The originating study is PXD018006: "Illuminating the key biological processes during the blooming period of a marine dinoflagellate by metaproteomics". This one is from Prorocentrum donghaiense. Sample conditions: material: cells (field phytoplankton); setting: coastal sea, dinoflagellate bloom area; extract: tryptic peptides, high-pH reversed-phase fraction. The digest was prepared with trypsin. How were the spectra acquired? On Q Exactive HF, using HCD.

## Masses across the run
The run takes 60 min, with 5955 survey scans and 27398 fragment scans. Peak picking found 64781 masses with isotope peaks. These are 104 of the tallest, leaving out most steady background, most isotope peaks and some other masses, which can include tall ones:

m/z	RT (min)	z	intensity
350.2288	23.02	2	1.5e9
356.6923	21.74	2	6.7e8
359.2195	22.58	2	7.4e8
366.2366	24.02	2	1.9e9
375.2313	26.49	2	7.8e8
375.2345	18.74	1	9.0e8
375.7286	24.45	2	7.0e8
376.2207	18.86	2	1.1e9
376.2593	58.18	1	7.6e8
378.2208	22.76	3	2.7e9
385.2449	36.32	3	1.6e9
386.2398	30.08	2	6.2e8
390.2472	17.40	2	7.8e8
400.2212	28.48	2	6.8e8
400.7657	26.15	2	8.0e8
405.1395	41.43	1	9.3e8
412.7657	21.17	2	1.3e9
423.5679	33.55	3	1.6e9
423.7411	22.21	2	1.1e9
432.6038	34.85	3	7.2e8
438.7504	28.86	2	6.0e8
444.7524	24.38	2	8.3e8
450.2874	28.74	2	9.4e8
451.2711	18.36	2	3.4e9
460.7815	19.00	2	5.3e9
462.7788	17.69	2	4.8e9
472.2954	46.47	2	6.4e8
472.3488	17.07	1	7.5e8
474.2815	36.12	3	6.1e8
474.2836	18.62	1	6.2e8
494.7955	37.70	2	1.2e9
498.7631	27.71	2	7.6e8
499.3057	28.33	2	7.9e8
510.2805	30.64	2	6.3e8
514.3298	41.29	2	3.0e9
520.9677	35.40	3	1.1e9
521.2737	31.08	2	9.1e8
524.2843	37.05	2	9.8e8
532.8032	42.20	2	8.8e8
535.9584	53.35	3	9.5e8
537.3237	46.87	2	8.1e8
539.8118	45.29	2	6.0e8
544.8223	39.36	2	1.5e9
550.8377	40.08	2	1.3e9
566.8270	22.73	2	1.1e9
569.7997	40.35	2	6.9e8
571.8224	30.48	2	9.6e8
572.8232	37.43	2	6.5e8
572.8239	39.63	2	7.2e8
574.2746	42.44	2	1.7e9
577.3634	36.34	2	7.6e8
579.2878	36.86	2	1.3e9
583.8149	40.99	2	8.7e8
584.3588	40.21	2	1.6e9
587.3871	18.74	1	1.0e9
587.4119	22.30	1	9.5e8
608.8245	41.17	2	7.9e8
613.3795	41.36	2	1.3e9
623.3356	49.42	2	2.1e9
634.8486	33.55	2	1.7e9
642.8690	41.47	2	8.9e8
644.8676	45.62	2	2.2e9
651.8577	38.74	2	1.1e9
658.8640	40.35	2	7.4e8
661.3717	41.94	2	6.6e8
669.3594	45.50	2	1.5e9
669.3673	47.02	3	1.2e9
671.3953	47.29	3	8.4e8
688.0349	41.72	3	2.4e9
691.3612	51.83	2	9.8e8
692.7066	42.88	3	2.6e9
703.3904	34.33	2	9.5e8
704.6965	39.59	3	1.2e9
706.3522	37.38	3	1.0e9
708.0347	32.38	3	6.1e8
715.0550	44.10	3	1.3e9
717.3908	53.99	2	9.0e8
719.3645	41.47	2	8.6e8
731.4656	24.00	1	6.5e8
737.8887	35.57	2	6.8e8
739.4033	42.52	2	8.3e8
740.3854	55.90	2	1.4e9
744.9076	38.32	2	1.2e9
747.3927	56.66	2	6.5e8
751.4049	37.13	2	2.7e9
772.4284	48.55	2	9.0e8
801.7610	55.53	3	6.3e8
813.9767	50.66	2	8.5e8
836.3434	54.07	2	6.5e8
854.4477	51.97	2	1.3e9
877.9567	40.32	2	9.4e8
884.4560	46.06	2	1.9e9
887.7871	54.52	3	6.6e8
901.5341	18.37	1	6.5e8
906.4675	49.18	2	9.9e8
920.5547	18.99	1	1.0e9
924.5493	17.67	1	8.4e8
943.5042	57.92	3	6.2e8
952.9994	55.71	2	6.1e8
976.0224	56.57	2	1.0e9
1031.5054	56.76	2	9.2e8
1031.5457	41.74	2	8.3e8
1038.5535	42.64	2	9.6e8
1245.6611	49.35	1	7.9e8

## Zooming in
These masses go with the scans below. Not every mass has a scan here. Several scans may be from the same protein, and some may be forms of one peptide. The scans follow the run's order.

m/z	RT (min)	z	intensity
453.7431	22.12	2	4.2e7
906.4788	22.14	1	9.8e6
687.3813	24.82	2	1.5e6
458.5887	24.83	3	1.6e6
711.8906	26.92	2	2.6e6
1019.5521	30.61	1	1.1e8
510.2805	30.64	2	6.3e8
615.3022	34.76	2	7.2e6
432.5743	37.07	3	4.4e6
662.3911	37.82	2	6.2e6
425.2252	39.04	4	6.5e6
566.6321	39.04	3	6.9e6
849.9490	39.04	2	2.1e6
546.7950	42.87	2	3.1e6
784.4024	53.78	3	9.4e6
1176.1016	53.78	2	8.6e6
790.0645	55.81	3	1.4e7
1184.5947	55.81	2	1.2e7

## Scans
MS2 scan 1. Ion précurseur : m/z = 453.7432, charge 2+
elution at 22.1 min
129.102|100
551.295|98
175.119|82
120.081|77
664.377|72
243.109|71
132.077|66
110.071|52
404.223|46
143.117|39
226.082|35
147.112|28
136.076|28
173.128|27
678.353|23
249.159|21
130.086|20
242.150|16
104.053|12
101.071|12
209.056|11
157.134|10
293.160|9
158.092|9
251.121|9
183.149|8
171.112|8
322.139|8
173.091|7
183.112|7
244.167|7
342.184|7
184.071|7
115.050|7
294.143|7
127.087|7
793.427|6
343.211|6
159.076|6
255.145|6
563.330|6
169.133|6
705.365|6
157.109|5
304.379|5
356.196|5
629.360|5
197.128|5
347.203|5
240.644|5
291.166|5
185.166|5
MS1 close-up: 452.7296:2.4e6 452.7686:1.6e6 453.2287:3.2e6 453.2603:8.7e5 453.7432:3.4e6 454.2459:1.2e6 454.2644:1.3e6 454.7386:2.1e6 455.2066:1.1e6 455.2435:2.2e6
Proposed sequence: NQIFGTAR (prob. 99%)
Annotated peaks: 175.119 [y1], 347.203 [y3], 404.223 [y4], 551.295 [y5], 664.377 [y6], 243.109 [b2], 356.196 [b3], 157.109 [y1-H2O], 158.092 [y1-NH3], 226.082 [b2-NH3], 159.076 [internal GT], 173.091 [internal TA], 242.150 [internal QI], 101.071 [imm Q], 120.081 [imm F]

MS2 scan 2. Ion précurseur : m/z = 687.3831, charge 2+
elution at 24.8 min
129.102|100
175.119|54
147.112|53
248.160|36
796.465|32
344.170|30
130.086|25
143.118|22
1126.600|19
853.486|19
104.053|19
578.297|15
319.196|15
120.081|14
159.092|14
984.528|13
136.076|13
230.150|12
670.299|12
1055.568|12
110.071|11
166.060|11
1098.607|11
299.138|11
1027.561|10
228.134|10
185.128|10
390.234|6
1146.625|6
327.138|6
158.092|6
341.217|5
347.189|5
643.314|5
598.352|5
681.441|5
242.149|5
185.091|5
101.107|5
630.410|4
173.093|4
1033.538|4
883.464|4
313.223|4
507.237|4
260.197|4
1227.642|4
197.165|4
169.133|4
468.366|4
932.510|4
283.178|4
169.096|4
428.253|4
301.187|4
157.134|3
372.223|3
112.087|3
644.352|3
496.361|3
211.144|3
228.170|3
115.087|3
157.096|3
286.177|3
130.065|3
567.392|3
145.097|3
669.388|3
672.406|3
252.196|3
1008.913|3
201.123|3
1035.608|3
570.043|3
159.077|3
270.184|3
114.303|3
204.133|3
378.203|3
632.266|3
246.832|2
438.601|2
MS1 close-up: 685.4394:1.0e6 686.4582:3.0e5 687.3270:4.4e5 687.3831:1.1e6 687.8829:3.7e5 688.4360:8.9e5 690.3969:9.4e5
Proposed sequence: RILIANN(+0.98)GMAATK (prob. 99%)
Annotated peaks: 147.112 [y1], 248.160 [y2], 319.196 [y3], 390.234 [y4], 578.297 [y6], 496.361 [b4], 567.392 [b5], 681.441 [b6], 796.465 [b7], 853.486 [b8], 984.528 [b9], 1055.568 [b10], 1126.600 [b11], 1227.642 [b12], 129.102 [y1-H2O], 130.086 [y1-NH3], 230.150 [y2-H2O], 301.187 [y3-H2O], 372.223 [y4-H2O], 468.366 [a4], 1098.607 [a11], 101.107 [imm K], 104.053 [imm M], 112.087 [imm R-NH3]

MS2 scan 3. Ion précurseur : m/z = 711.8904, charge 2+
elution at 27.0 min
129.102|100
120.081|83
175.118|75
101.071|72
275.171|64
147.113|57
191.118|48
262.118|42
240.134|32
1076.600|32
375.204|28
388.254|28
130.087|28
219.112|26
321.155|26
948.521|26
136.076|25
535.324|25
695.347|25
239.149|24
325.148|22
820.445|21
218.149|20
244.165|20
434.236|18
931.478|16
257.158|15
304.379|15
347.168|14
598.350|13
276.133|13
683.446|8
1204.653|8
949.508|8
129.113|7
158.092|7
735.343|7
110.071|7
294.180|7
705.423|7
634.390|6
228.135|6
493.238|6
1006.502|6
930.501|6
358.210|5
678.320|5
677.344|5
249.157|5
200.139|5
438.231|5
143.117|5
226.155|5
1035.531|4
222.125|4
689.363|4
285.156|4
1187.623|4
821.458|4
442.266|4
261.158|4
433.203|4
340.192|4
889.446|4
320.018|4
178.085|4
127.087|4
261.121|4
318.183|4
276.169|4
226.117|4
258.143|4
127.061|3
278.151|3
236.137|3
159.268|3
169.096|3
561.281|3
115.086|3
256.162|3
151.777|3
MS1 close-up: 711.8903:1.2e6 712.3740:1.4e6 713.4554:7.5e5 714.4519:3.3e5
Proposed sequence: AFQKQDAVFIGAK (prob. 99%)
Annotated peaks: 147.113 [y1], 218.149 [y2], 275.171 [y3], 388.254 [y4], 535.324 [y5], 634.390 [y6], 705.423 [y7], 820.445 [y8], 948.521 [y9], 1076.600 [y10], 1204.653 [y11], 219.112 [b2], 347.168 [b3], 1035.531 [b9], 129.102 [y1-H2O], 130.087 [y1-NH3], 200.139 [y2-H2O], 257.158 [y3-H2O], 258.143 [y3-NH3], 930.501 [y9-H2O], 931.478 [y9-NH3], 1187.623 [b11-H2O], 191.118 [a2], 261.158 [internal FI], 276.133 [internal FQ], 433.203 [internal DAVF], 101.071 [imm Q], 120.081 [imm F]

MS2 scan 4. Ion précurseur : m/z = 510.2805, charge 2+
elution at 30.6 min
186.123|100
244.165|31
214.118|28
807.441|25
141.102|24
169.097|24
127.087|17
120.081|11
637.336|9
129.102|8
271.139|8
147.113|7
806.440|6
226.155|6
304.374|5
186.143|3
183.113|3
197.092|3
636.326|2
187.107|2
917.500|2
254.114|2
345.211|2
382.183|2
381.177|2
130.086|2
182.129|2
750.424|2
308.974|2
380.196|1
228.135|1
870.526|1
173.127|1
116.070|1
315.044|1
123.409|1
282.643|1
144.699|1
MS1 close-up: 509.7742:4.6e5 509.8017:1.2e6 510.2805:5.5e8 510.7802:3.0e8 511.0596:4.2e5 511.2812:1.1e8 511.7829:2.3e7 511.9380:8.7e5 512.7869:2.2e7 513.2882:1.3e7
Proposed sequence: NVGLGFSTPK (prob. 90%)
Annotated peaks: 147.113 [y1], 244.165 [y2], 345.211 [y3], 636.326 [y6], 806.440 [y8], 214.118 [b2], 271.139 [b3], 129.102 [y1-H2O], 130.086 [y1-NH3], 226.155 [y2-H2O], 197.092 [b2-NH3], 254.114 [b3-NH3], 186.123 [a2], 228.135 [internal GLG], 120.081 [imm F]

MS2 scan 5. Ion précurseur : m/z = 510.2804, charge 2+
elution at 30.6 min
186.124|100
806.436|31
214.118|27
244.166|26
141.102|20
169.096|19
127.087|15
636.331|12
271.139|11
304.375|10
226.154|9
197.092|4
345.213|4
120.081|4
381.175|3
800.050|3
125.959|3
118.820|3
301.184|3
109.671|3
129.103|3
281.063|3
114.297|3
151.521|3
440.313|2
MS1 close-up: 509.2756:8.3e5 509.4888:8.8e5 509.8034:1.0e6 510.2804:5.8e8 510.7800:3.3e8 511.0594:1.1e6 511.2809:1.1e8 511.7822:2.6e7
The same precursor as scan 4 and at about the same time. The peaks in common include scan 4's b2, b3, y2, y3, y6 and y8.
Proposed sequence: NVGLGFSTPK (prob. 90%)
Annotated peaks: 244.166 [y2], 345.213 [y3], 636.331 [y6], 806.436 [y8], 214.118 [b2], 271.139 [b3], 129.103 [y1-H2O], 226.154 [y2-H2O], 197.092 [b2-NH3], 186.124 [a2], 120.081 [imm F]

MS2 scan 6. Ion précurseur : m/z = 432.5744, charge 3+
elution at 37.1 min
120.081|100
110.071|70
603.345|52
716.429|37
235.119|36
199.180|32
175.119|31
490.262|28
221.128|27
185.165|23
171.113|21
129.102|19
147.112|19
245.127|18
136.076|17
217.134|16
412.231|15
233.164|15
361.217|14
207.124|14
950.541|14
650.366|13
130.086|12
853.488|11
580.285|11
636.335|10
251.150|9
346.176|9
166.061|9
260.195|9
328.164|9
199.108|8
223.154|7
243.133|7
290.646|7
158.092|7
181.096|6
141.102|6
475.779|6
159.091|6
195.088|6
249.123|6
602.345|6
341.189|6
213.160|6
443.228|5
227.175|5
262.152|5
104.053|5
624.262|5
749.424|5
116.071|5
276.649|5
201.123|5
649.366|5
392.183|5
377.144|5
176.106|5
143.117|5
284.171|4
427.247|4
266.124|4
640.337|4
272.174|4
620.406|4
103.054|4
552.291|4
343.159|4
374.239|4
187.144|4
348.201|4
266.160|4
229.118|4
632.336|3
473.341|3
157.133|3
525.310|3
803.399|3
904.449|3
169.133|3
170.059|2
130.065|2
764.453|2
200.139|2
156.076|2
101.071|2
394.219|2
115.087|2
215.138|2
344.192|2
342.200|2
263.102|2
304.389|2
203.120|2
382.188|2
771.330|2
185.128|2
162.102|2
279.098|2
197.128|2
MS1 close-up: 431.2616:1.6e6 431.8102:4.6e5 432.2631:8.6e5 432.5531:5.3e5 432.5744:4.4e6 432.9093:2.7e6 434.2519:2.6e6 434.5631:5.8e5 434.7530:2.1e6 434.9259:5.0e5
Proposed sequence: PTFPHLLEVSR (prob. 99%)
Annotated peaks: 175.119 [y1], 262.152 [y2], 361.217 [y3], 490.262 [y4], 603.345 [y5], 716.429 [y6], 853.488 [y7], 427.247 [y7++], 950.541 [y8], 475.779 [y8++], 199.108 [b2], 346.176 [b3], 443.228 [b4], 580.285 [b5], 290.646 [b5++], 158.092 [y1-NH3], 245.127 [y2-NH3], 344.192 [y3-NH3], 181.096 [b2-H2O], 328.164 [b3-H2O], 171.113 [a2], 552.291 [a5], 199.180 [internal LL-CO], 201.123 [internal EV-CO], 207.124 [internal PH-CO], 215.138 [internal LE-CO], 221.128 [internal TF-CO], 223.154 [internal HL-CO], 227.175 [internal LL], 229.118 [internal EV], 235.119 [internal PH], 243.133 [internal LE], 249.123 [internal TF], 251.150 [internal HL], 342.200 [internal LEV], 348.201 [internal PHL], 382.188 [internal FPH], 110.071 [imm H], 120.081 [imm F]

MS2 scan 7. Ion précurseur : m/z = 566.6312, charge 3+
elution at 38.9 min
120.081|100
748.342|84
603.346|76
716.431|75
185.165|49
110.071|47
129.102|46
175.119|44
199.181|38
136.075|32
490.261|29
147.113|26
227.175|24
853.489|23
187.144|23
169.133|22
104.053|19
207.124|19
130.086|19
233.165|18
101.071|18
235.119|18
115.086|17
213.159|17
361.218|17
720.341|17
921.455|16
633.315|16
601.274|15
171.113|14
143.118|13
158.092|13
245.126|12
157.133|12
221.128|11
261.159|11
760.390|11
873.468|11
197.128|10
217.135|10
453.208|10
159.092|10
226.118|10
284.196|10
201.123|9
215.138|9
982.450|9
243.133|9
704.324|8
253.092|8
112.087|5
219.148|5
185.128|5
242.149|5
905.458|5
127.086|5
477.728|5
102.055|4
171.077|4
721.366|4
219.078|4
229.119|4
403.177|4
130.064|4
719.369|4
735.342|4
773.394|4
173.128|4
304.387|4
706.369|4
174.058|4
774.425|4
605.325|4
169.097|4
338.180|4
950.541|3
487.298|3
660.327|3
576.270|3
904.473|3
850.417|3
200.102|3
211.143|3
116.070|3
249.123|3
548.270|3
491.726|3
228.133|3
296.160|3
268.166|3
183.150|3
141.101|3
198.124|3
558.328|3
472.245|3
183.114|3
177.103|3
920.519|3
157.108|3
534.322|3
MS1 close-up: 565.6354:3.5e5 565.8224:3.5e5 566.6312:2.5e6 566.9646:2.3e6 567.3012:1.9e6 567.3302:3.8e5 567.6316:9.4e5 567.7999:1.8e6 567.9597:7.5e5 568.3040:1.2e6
Compared with scan 6, the neutral mass is about 402.17 Da heavier. Recurring here: that scan's y1, y3, y4, y5, y6, y7 and y8. Shifted by that mass, divided by the ion's charge: that scan's b2 to 601.274 (b5 here), b3 to 748.342 (b6 here), b5 to 982.450 (b8 here), b5++ to 491.726 (b8++ here).
Proposed sequence: DMRPTFPHLLEVSR (prob. 99%)
Annotated peaks: 175.119 [y1], 361.218 [y3], 490.261 [y4], 603.346 [y5], 716.431 [y6], 853.489 [y7], 950.541 [y8], 403.177 [b3], 601.274 [b5], 748.342 [b6], 982.450 [b8], 491.726 [b8++], 548.270 [b9++], 157.108 [y1-H2O], 158.092 [y1-NH3], 245.126 [y2-NH3], 472.245 [y4-H2O], 660.327 [b11-H2O++], 219.078 [a2], 199.181 [internal LL-CO], 201.123 [internal EV-CO], 207.124 [internal PH-CO], 215.138 [internal LE-CO], 221.128 [internal TF-CO], 227.175 [internal LL], 229.119 [internal EV], 235.119 [internal PH], 243.133 [internal LE], 249.123 [internal TF], 102.055 [imm E], 104.053 [imm M], 110.071 [imm H], 112.087 [imm R-NH3], 120.081 [imm F]

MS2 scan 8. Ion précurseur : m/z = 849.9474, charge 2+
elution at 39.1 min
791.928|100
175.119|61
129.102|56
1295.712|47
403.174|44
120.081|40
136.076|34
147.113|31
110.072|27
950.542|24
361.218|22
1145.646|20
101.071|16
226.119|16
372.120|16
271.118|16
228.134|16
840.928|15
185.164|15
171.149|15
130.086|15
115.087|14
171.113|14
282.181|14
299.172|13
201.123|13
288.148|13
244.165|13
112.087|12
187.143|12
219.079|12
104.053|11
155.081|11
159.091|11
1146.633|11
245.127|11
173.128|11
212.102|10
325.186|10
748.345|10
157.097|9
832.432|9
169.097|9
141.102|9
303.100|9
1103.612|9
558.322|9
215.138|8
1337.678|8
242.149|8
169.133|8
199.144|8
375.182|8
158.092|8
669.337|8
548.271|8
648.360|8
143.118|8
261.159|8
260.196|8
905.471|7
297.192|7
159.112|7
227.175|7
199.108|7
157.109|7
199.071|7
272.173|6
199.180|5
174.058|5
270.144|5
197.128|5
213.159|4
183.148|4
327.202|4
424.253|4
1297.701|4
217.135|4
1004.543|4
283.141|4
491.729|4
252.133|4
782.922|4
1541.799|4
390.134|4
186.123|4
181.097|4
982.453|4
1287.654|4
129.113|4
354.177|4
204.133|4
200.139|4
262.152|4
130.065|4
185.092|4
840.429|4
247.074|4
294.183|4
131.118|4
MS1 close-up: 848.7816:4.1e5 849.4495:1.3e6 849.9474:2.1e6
Proposed sequence: DMRPTFPHLLEVSR as its M+1 isotope (prob. 99%)
Annotated peaks: 175.119 [y1], 262.152 [y2], 361.218 [y3], 950.542 [y8], 1295.712 [y11], 648.360 [y11++], 791.928 [y13++], 247.074 [b2], 403.174 [b3], 748.345 [b6], 982.453 [b8], 491.729 [b8++], 548.271 [b9++], 1337.678 [b11], 669.337 [b11++], 157.109 [y1-H2O], 158.092 [y1-NH3], 245.127 [y2-NH3], 782.922 [y13-H2O++], 219.079 [a2], 375.182 [a3], 840.429 [precursor-H2O++], 840.928 [precursor-NH3++], 171.113 [internal PT-CO], 181.097 [internal PT-H2O], 199.108 [internal PT], 199.180 [internal LL-CO], 227.175 [internal LL], 288.148 [internal MR], 104.053 [imm M], 110.072 [imm H], 112.087 [imm R-NH3], 120.081 [imm F], 129.113 [imm R]

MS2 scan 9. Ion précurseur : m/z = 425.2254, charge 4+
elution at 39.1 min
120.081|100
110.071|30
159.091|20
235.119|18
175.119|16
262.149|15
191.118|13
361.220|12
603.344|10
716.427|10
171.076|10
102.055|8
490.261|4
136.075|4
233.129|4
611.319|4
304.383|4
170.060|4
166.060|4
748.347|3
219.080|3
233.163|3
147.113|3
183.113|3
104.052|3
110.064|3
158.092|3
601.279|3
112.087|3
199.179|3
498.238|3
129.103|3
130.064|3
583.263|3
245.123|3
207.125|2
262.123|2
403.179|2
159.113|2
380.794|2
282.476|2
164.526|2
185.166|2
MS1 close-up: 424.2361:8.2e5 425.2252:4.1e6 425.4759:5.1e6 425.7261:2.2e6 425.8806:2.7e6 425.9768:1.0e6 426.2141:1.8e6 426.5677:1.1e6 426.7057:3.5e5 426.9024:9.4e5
The same neutral mass as scan 7, in a different charge state and at about the same time. The peaks in common include scan 7's b3, b5, b6, y1, y3, y4, y5 and y6.
Proposed sequence: DMRPTFPHLLEVSR (prob. 99%)
Annotated peaks: 175.119 [y1], 262.149 [y2], 361.220 [y3], 490.261 [y4], 603.344 [y5], 716.427 [y6], 403.179 [b3], 601.279 [b5], 748.347 [b6], 158.092 [y1-NH3], 245.123 [y2-NH3], 583.263 [b5-H2O], 219.080 [a2], 207.125 [internal PH-CO], 235.119 [internal PH], 102.055 [imm E], 104.052 [imm M], 110.071 [imm H], 112.087 [imm R-NH3], 120.081 [imm F]

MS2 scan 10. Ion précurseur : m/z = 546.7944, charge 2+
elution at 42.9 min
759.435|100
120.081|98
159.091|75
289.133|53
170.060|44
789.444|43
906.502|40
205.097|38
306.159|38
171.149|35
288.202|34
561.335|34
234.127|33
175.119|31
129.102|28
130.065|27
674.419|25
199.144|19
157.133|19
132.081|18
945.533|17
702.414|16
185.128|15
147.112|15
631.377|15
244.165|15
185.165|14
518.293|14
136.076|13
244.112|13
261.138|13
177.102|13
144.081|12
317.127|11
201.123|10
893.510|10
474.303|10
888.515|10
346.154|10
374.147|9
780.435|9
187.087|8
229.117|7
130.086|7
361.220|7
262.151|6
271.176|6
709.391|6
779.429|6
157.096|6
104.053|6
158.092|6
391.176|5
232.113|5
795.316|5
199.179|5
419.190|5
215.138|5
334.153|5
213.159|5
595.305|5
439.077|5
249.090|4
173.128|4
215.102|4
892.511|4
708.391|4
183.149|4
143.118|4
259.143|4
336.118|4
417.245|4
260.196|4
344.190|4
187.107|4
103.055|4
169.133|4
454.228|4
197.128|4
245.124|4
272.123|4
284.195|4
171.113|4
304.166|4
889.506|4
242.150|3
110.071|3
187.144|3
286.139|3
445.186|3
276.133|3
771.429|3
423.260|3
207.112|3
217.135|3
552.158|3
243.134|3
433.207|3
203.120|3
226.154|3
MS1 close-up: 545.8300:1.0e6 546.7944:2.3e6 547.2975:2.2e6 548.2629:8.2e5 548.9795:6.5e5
Proposed sequence: WFGALTEIR (prob. 99%)
Annotated peaks: 175.119 [y1], 288.202 [y2], 417.245 [y3], 518.293 [y4], 631.377 [y5], 702.414 [y6], 759.435 [y7], 906.502 [y8], 334.153 [b2], 391.176 [b3], 158.092 [y1-NH3], 271.176 [y2-NH3], 306.159 [a2], 242.150 [internal GAL], 276.133 [internal FGA], 120.081 [imm F], 159.091 [imm W]

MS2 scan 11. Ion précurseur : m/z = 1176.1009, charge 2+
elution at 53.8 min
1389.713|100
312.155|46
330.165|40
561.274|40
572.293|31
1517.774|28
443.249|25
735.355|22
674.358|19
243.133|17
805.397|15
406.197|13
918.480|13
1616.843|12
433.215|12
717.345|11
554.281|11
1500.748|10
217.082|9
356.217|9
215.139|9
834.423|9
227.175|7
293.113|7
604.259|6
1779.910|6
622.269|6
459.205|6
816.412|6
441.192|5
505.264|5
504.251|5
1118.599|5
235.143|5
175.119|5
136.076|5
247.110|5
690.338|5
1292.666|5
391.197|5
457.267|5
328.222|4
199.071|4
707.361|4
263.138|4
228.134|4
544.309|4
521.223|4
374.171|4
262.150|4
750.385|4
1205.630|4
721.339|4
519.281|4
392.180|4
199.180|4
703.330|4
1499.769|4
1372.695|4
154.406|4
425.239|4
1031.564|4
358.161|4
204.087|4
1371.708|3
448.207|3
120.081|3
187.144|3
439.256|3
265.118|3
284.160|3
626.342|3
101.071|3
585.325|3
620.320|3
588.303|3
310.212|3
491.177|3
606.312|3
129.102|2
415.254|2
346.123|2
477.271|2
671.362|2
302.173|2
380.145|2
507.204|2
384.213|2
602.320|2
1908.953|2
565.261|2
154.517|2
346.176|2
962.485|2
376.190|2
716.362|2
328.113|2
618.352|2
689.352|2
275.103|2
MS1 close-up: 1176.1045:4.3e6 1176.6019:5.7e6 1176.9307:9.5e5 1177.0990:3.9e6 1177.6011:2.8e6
Proposed sequence: DTLLEYVQPSSSILMLGAGNSR (prob. 99%)
Annotated peaks: 175.119 [y1], 262.150 [y2], 376.190 [y3], 433.215 [y4], 504.251 [y5], 561.274 [y6], 674.358 [y7], 805.397 [y8], 918.480 [y9], 1031.564 [y10], 1118.599 [y11], 1205.630 [y12], 1292.666 [y13], 1389.713 [y14], 1517.774 [y15], 1616.843 [y16], 1779.910 [y17], 1908.953 [y18], 217.082 [b2], 330.165 [b3], 443.249 [b4], 572.293 [b5], 735.355 [b6], 834.423 [b7], 962.485 [b8], 1371.708 [y14-H2O], 1372.695 [y14-NH3], 1499.769 [y15-H2O], 1500.748 [y15-NH3], 750.385 [y15-H2O++], 199.071 [b2-H2O], 312.155 [b3-H2O], 425.239 [b4-H2O], 554.281 [b5-H2O], 717.345 [b6-H2O], 816.412 [b7-H2O], 302.173 [a3], 415.254 [a4], 707.361 [a6], 187.144 [internal TL-CO], 199.180 [internal LL-CO], 215.139 [internal TL], 227.175 [internal LL], 228.134 [internal VQ], 235.143 [internal YV-CO], 243.133 [internal LE], 263.138 [internal YV], 265.118 [internal EY-CO], 275.103 [internal EY-H2O], 293.113 [internal EY], 310.212 [internal TLL-H2O], 328.222 [internal TLL], 356.217 [internal LLE], 374.171 [internal EYV-H2O], 391.197 [internal YVQ], 392.180 [internal EYV], 406.197 [internal LEY], 457.267 [internal TLLE], 505.264 [internal LEYV], 519.281 [internal LLEY], 585.325 [internal PSSSIL], 101.071 [imm Q], 136.076 [imm Y]

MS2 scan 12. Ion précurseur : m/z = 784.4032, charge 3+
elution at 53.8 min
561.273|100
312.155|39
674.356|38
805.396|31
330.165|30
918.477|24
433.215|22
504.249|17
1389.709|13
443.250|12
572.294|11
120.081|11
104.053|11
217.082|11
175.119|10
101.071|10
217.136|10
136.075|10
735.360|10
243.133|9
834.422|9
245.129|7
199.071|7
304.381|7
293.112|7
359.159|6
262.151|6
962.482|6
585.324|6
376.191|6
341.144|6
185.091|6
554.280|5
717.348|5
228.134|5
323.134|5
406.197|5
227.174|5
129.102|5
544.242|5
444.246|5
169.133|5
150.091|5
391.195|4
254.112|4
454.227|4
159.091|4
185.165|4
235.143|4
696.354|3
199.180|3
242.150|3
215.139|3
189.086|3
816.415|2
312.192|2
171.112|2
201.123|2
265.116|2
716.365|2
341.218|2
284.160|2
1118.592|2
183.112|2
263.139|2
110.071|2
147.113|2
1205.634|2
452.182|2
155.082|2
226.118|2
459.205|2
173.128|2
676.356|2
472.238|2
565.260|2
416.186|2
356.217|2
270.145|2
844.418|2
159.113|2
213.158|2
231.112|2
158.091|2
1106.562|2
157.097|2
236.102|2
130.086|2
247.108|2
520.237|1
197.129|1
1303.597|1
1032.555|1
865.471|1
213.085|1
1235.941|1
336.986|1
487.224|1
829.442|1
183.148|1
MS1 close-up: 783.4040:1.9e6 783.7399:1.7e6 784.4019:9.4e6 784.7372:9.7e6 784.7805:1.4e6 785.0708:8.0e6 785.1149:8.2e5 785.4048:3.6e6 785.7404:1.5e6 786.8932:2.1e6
The same neutral mass as scan 11, at another charge and at about the same time. Shared peaks include scan 11's y5, y6, y7, y8, y9, y11, y12 and y14.
Proposed sequence: DTLLEYVQPSSSILMLGAGNSR (prob. 99%)
Annotated peaks: 175.119 [y1], 262.151 [y2], 376.191 [y3], 433.215 [y4], 504.249 [y5], 561.273 [y6], 674.356 [y7], 805.396 [y8], 918.477 [y9], 1118.592 [y11], 1205.634 [y12], 1389.709 [y14], 217.082 [b2], 330.165 [b3], 443.250 [b4], 572.294 [b5], 735.360 [b6], 834.422 [b7], 962.482 [b8], 158.091 [y1-NH3], 416.186 [y4-NH3], 487.224 [y5-NH3], 544.242 [y6-NH3], 199.071 [b2-H2O], 312.155 [b3-H2O], 554.280 [b5-H2O], 717.348 [b6-H2O], 816.415 [b7-H2O], 1303.597 [b12-NH3], 189.086 [a2], 157.097 [internal PS-CO], 171.112 [internal LG], 173.128 [internal SI-CO], 183.112 [internal SI-H2O], 185.091 [internal PS], 197.129 [internal TL-H2O], 199.180 [internal LL-CO], 201.123 [internal SI], 215.139 [internal TL], 226.118 [internal QP], 227.174 [internal LL], 228.134 [internal VQ], 235.143 [internal YV-CO], 242.150 [internal LGA], 243.133 [internal LE], 263.139 [internal YV], 265.116 [internal EY-CO], 293.112 [internal EY], 356.217 [internal LLE], 391.195 [internal YVQ], 406.197 [internal LEY], 472.238 [internal PSSSI], 520.237 [internal EYVQ], 585.324 [internal PSSSIL], 101.071 [imm Q], 104.053 [imm M], 136.075 [imm Y]

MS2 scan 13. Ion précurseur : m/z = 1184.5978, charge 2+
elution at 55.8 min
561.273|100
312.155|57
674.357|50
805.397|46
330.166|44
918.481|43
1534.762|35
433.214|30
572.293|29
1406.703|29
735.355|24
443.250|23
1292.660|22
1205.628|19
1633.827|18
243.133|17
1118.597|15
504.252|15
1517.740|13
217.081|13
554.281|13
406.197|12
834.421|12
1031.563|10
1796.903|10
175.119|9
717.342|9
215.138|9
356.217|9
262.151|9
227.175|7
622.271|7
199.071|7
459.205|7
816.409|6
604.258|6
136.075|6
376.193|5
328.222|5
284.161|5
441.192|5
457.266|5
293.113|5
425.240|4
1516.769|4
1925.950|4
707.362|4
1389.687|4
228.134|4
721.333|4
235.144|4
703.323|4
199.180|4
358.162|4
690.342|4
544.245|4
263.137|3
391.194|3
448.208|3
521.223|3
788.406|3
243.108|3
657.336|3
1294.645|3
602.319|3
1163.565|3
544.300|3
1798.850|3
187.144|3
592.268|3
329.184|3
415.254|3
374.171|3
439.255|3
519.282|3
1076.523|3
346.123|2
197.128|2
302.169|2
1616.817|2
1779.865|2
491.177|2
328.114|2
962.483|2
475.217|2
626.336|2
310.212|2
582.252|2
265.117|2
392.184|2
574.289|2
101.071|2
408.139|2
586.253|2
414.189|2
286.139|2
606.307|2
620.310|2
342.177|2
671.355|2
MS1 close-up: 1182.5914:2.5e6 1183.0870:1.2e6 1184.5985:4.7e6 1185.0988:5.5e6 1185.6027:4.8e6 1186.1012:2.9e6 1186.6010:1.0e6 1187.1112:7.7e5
Proposed sequence: DTLLEYVQP(+15.99)SSSILMLGAGNSR as its M+1 isotope (prob. 99%)
Annotated peaks: 175.119 [y1], 262.151 [y2], 376.193 [y3], 433.214 [y4], 504.252 [y5], 561.273 [y6], 674.357 [y7], 805.397 [y8], 918.481 [y9], 1031.563 [y10], 1118.597 [y11], 1205.628 [y12], 1292.660 [y13], 217.081 [b2], 330.166 [b3], 443.250 [b4], 572.293 [b5], 735.355 [b6], 834.421 [b7], 962.483 [b8], 544.245 [y6-NH3], 657.336 [y7-NH3], 199.071 [b2-H2O], 312.155 [b3-H2O], 425.240 [b4-H2O], 554.281 [b5-H2O], 717.342 [b6-H2O], 816.409 [b7-H2O], 302.169 [a3], 415.254 [a4], 544.300 [a5], 707.362 [a6], 187.144 [internal TL-CO], 197.128 [internal TL-H2O], 199.180 [internal LL-CO], 215.138 [internal TL], 227.175 [internal LL], 228.134 [internal VQ], 235.144 [internal YV-CO], 243.108 [internal AGN], 243.133 [internal LE], 263.137 [internal YV], 265.117 [internal EY-CO], 293.113 [internal EY], 310.212 [internal TLL-H2O], 328.222 [internal TLL], 356.217 [internal LLE], 374.171 [internal EYV-H2O], 391.194 [internal YVQ], 392.184 [internal EYV], 406.197 [internal LEY], 457.266 [internal TLLE], 519.282 [internal LLEY], 101.071 [imm Q], 136.075 [imm Y]

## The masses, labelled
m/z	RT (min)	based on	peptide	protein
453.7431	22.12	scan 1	NQIFGTAR	Small ribosomal subunit protein uS17 N-terminal domain-containing protein (A0ABN9PTQ0)
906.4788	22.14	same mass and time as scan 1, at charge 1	NQIFGTAR	Small ribosomal subunit protein uS17 N-terminal domain-containing protein (A0ABN9PTQ0)
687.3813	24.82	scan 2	RILIANN(+0.98)GMAATK	Acetyl-CoA carboxylase (A0ABN9XVH8)
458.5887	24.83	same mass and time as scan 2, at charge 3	RILIANN(+0.98)GMAATK	Acetyl-CoA carboxylase (A0ABN9XVH8)
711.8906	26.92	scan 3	AFQKQDAVFIGAK	Small ribosomal subunit protein uS17 N-terminal domain-containing protein (A0ABN9PTQ0)
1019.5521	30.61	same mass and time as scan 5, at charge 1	NVGLGFSTPK	Small ribosomal subunit protein uS17 N-terminal domain-containing protein (A0ABN9PTQ0)
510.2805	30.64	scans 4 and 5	NVGLGFSTPK	Small ribosomal subunit protein uS17 N-terminal domain-containing protein (A0ABN9PTQ0)
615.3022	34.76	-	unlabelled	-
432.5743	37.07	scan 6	PTFPHLLEVSR	Acetyl-CoA carboxylase (A0ABN9XVH8)
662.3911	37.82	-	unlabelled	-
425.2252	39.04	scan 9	DMRPTFPHLLEVSR	Acetyl-CoA carboxylase (A0ABN9XVH8)
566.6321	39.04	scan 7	DMRPTFPHLLEVSR	Acetyl-CoA carboxylase (A0ABN9XVH8)
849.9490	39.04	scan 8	DMRPTFPHLLEVSR as its M+1 isotope	Acetyl-CoA carboxylase (A0ABN9XVH8)
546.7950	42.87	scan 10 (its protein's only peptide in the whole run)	WFGALTEIR	phosphatidylserine decarboxylase (A0ABN9SYD7) (rests on one peptide)
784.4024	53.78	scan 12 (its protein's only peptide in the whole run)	DTLLEYVQPSSSILMLGAGNSR	Methyltransferase type 11 domain-containing protein (A0ABN9T4M2) (rests on one peptide)
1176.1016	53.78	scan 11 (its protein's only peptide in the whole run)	DTLLEYVQPSSSILMLGAGNSR	Methyltransferase type 11 domain-containing protein (A0ABN9T4M2) (rests on one peptide)
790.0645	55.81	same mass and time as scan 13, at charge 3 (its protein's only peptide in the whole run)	DTLLEYVQP(+15.99)SSSILMLGAGNSR as its M+1 isotope	Methyltransferase type 11 domain-containing protein (A0ABN9T4M2) (rests on one peptide)
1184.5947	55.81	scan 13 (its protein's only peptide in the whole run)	DTLLEYVQP(+15.99)SSSILMLGAGNSR as its M+1 isotope	Methyltransferase type 11 domain-containing protein (A0ABN9T4M2) (rests on one peptide)

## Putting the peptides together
- Scans 1, 3, 4 and 5: 3 peptides of Small ribosomal subunit protein uS17 N-terminal domain-containing protein (PCOR1329_LOCUS5911, A0ABN9PTQ0, Prorocentrum cordatum). These scans cover residues 411-423, 440-449 and 548-555 of its 561 residues.
- Scans 2, 6, 7, 8 and 9: 3 peptides of Acetyl-CoA carboxylase (PCOR1329_LOCUS80210, A0ABN9XVH8, Prorocentrum cordatum). These scans cover residues 146-158 and 1238-1251 of its 1628 residues.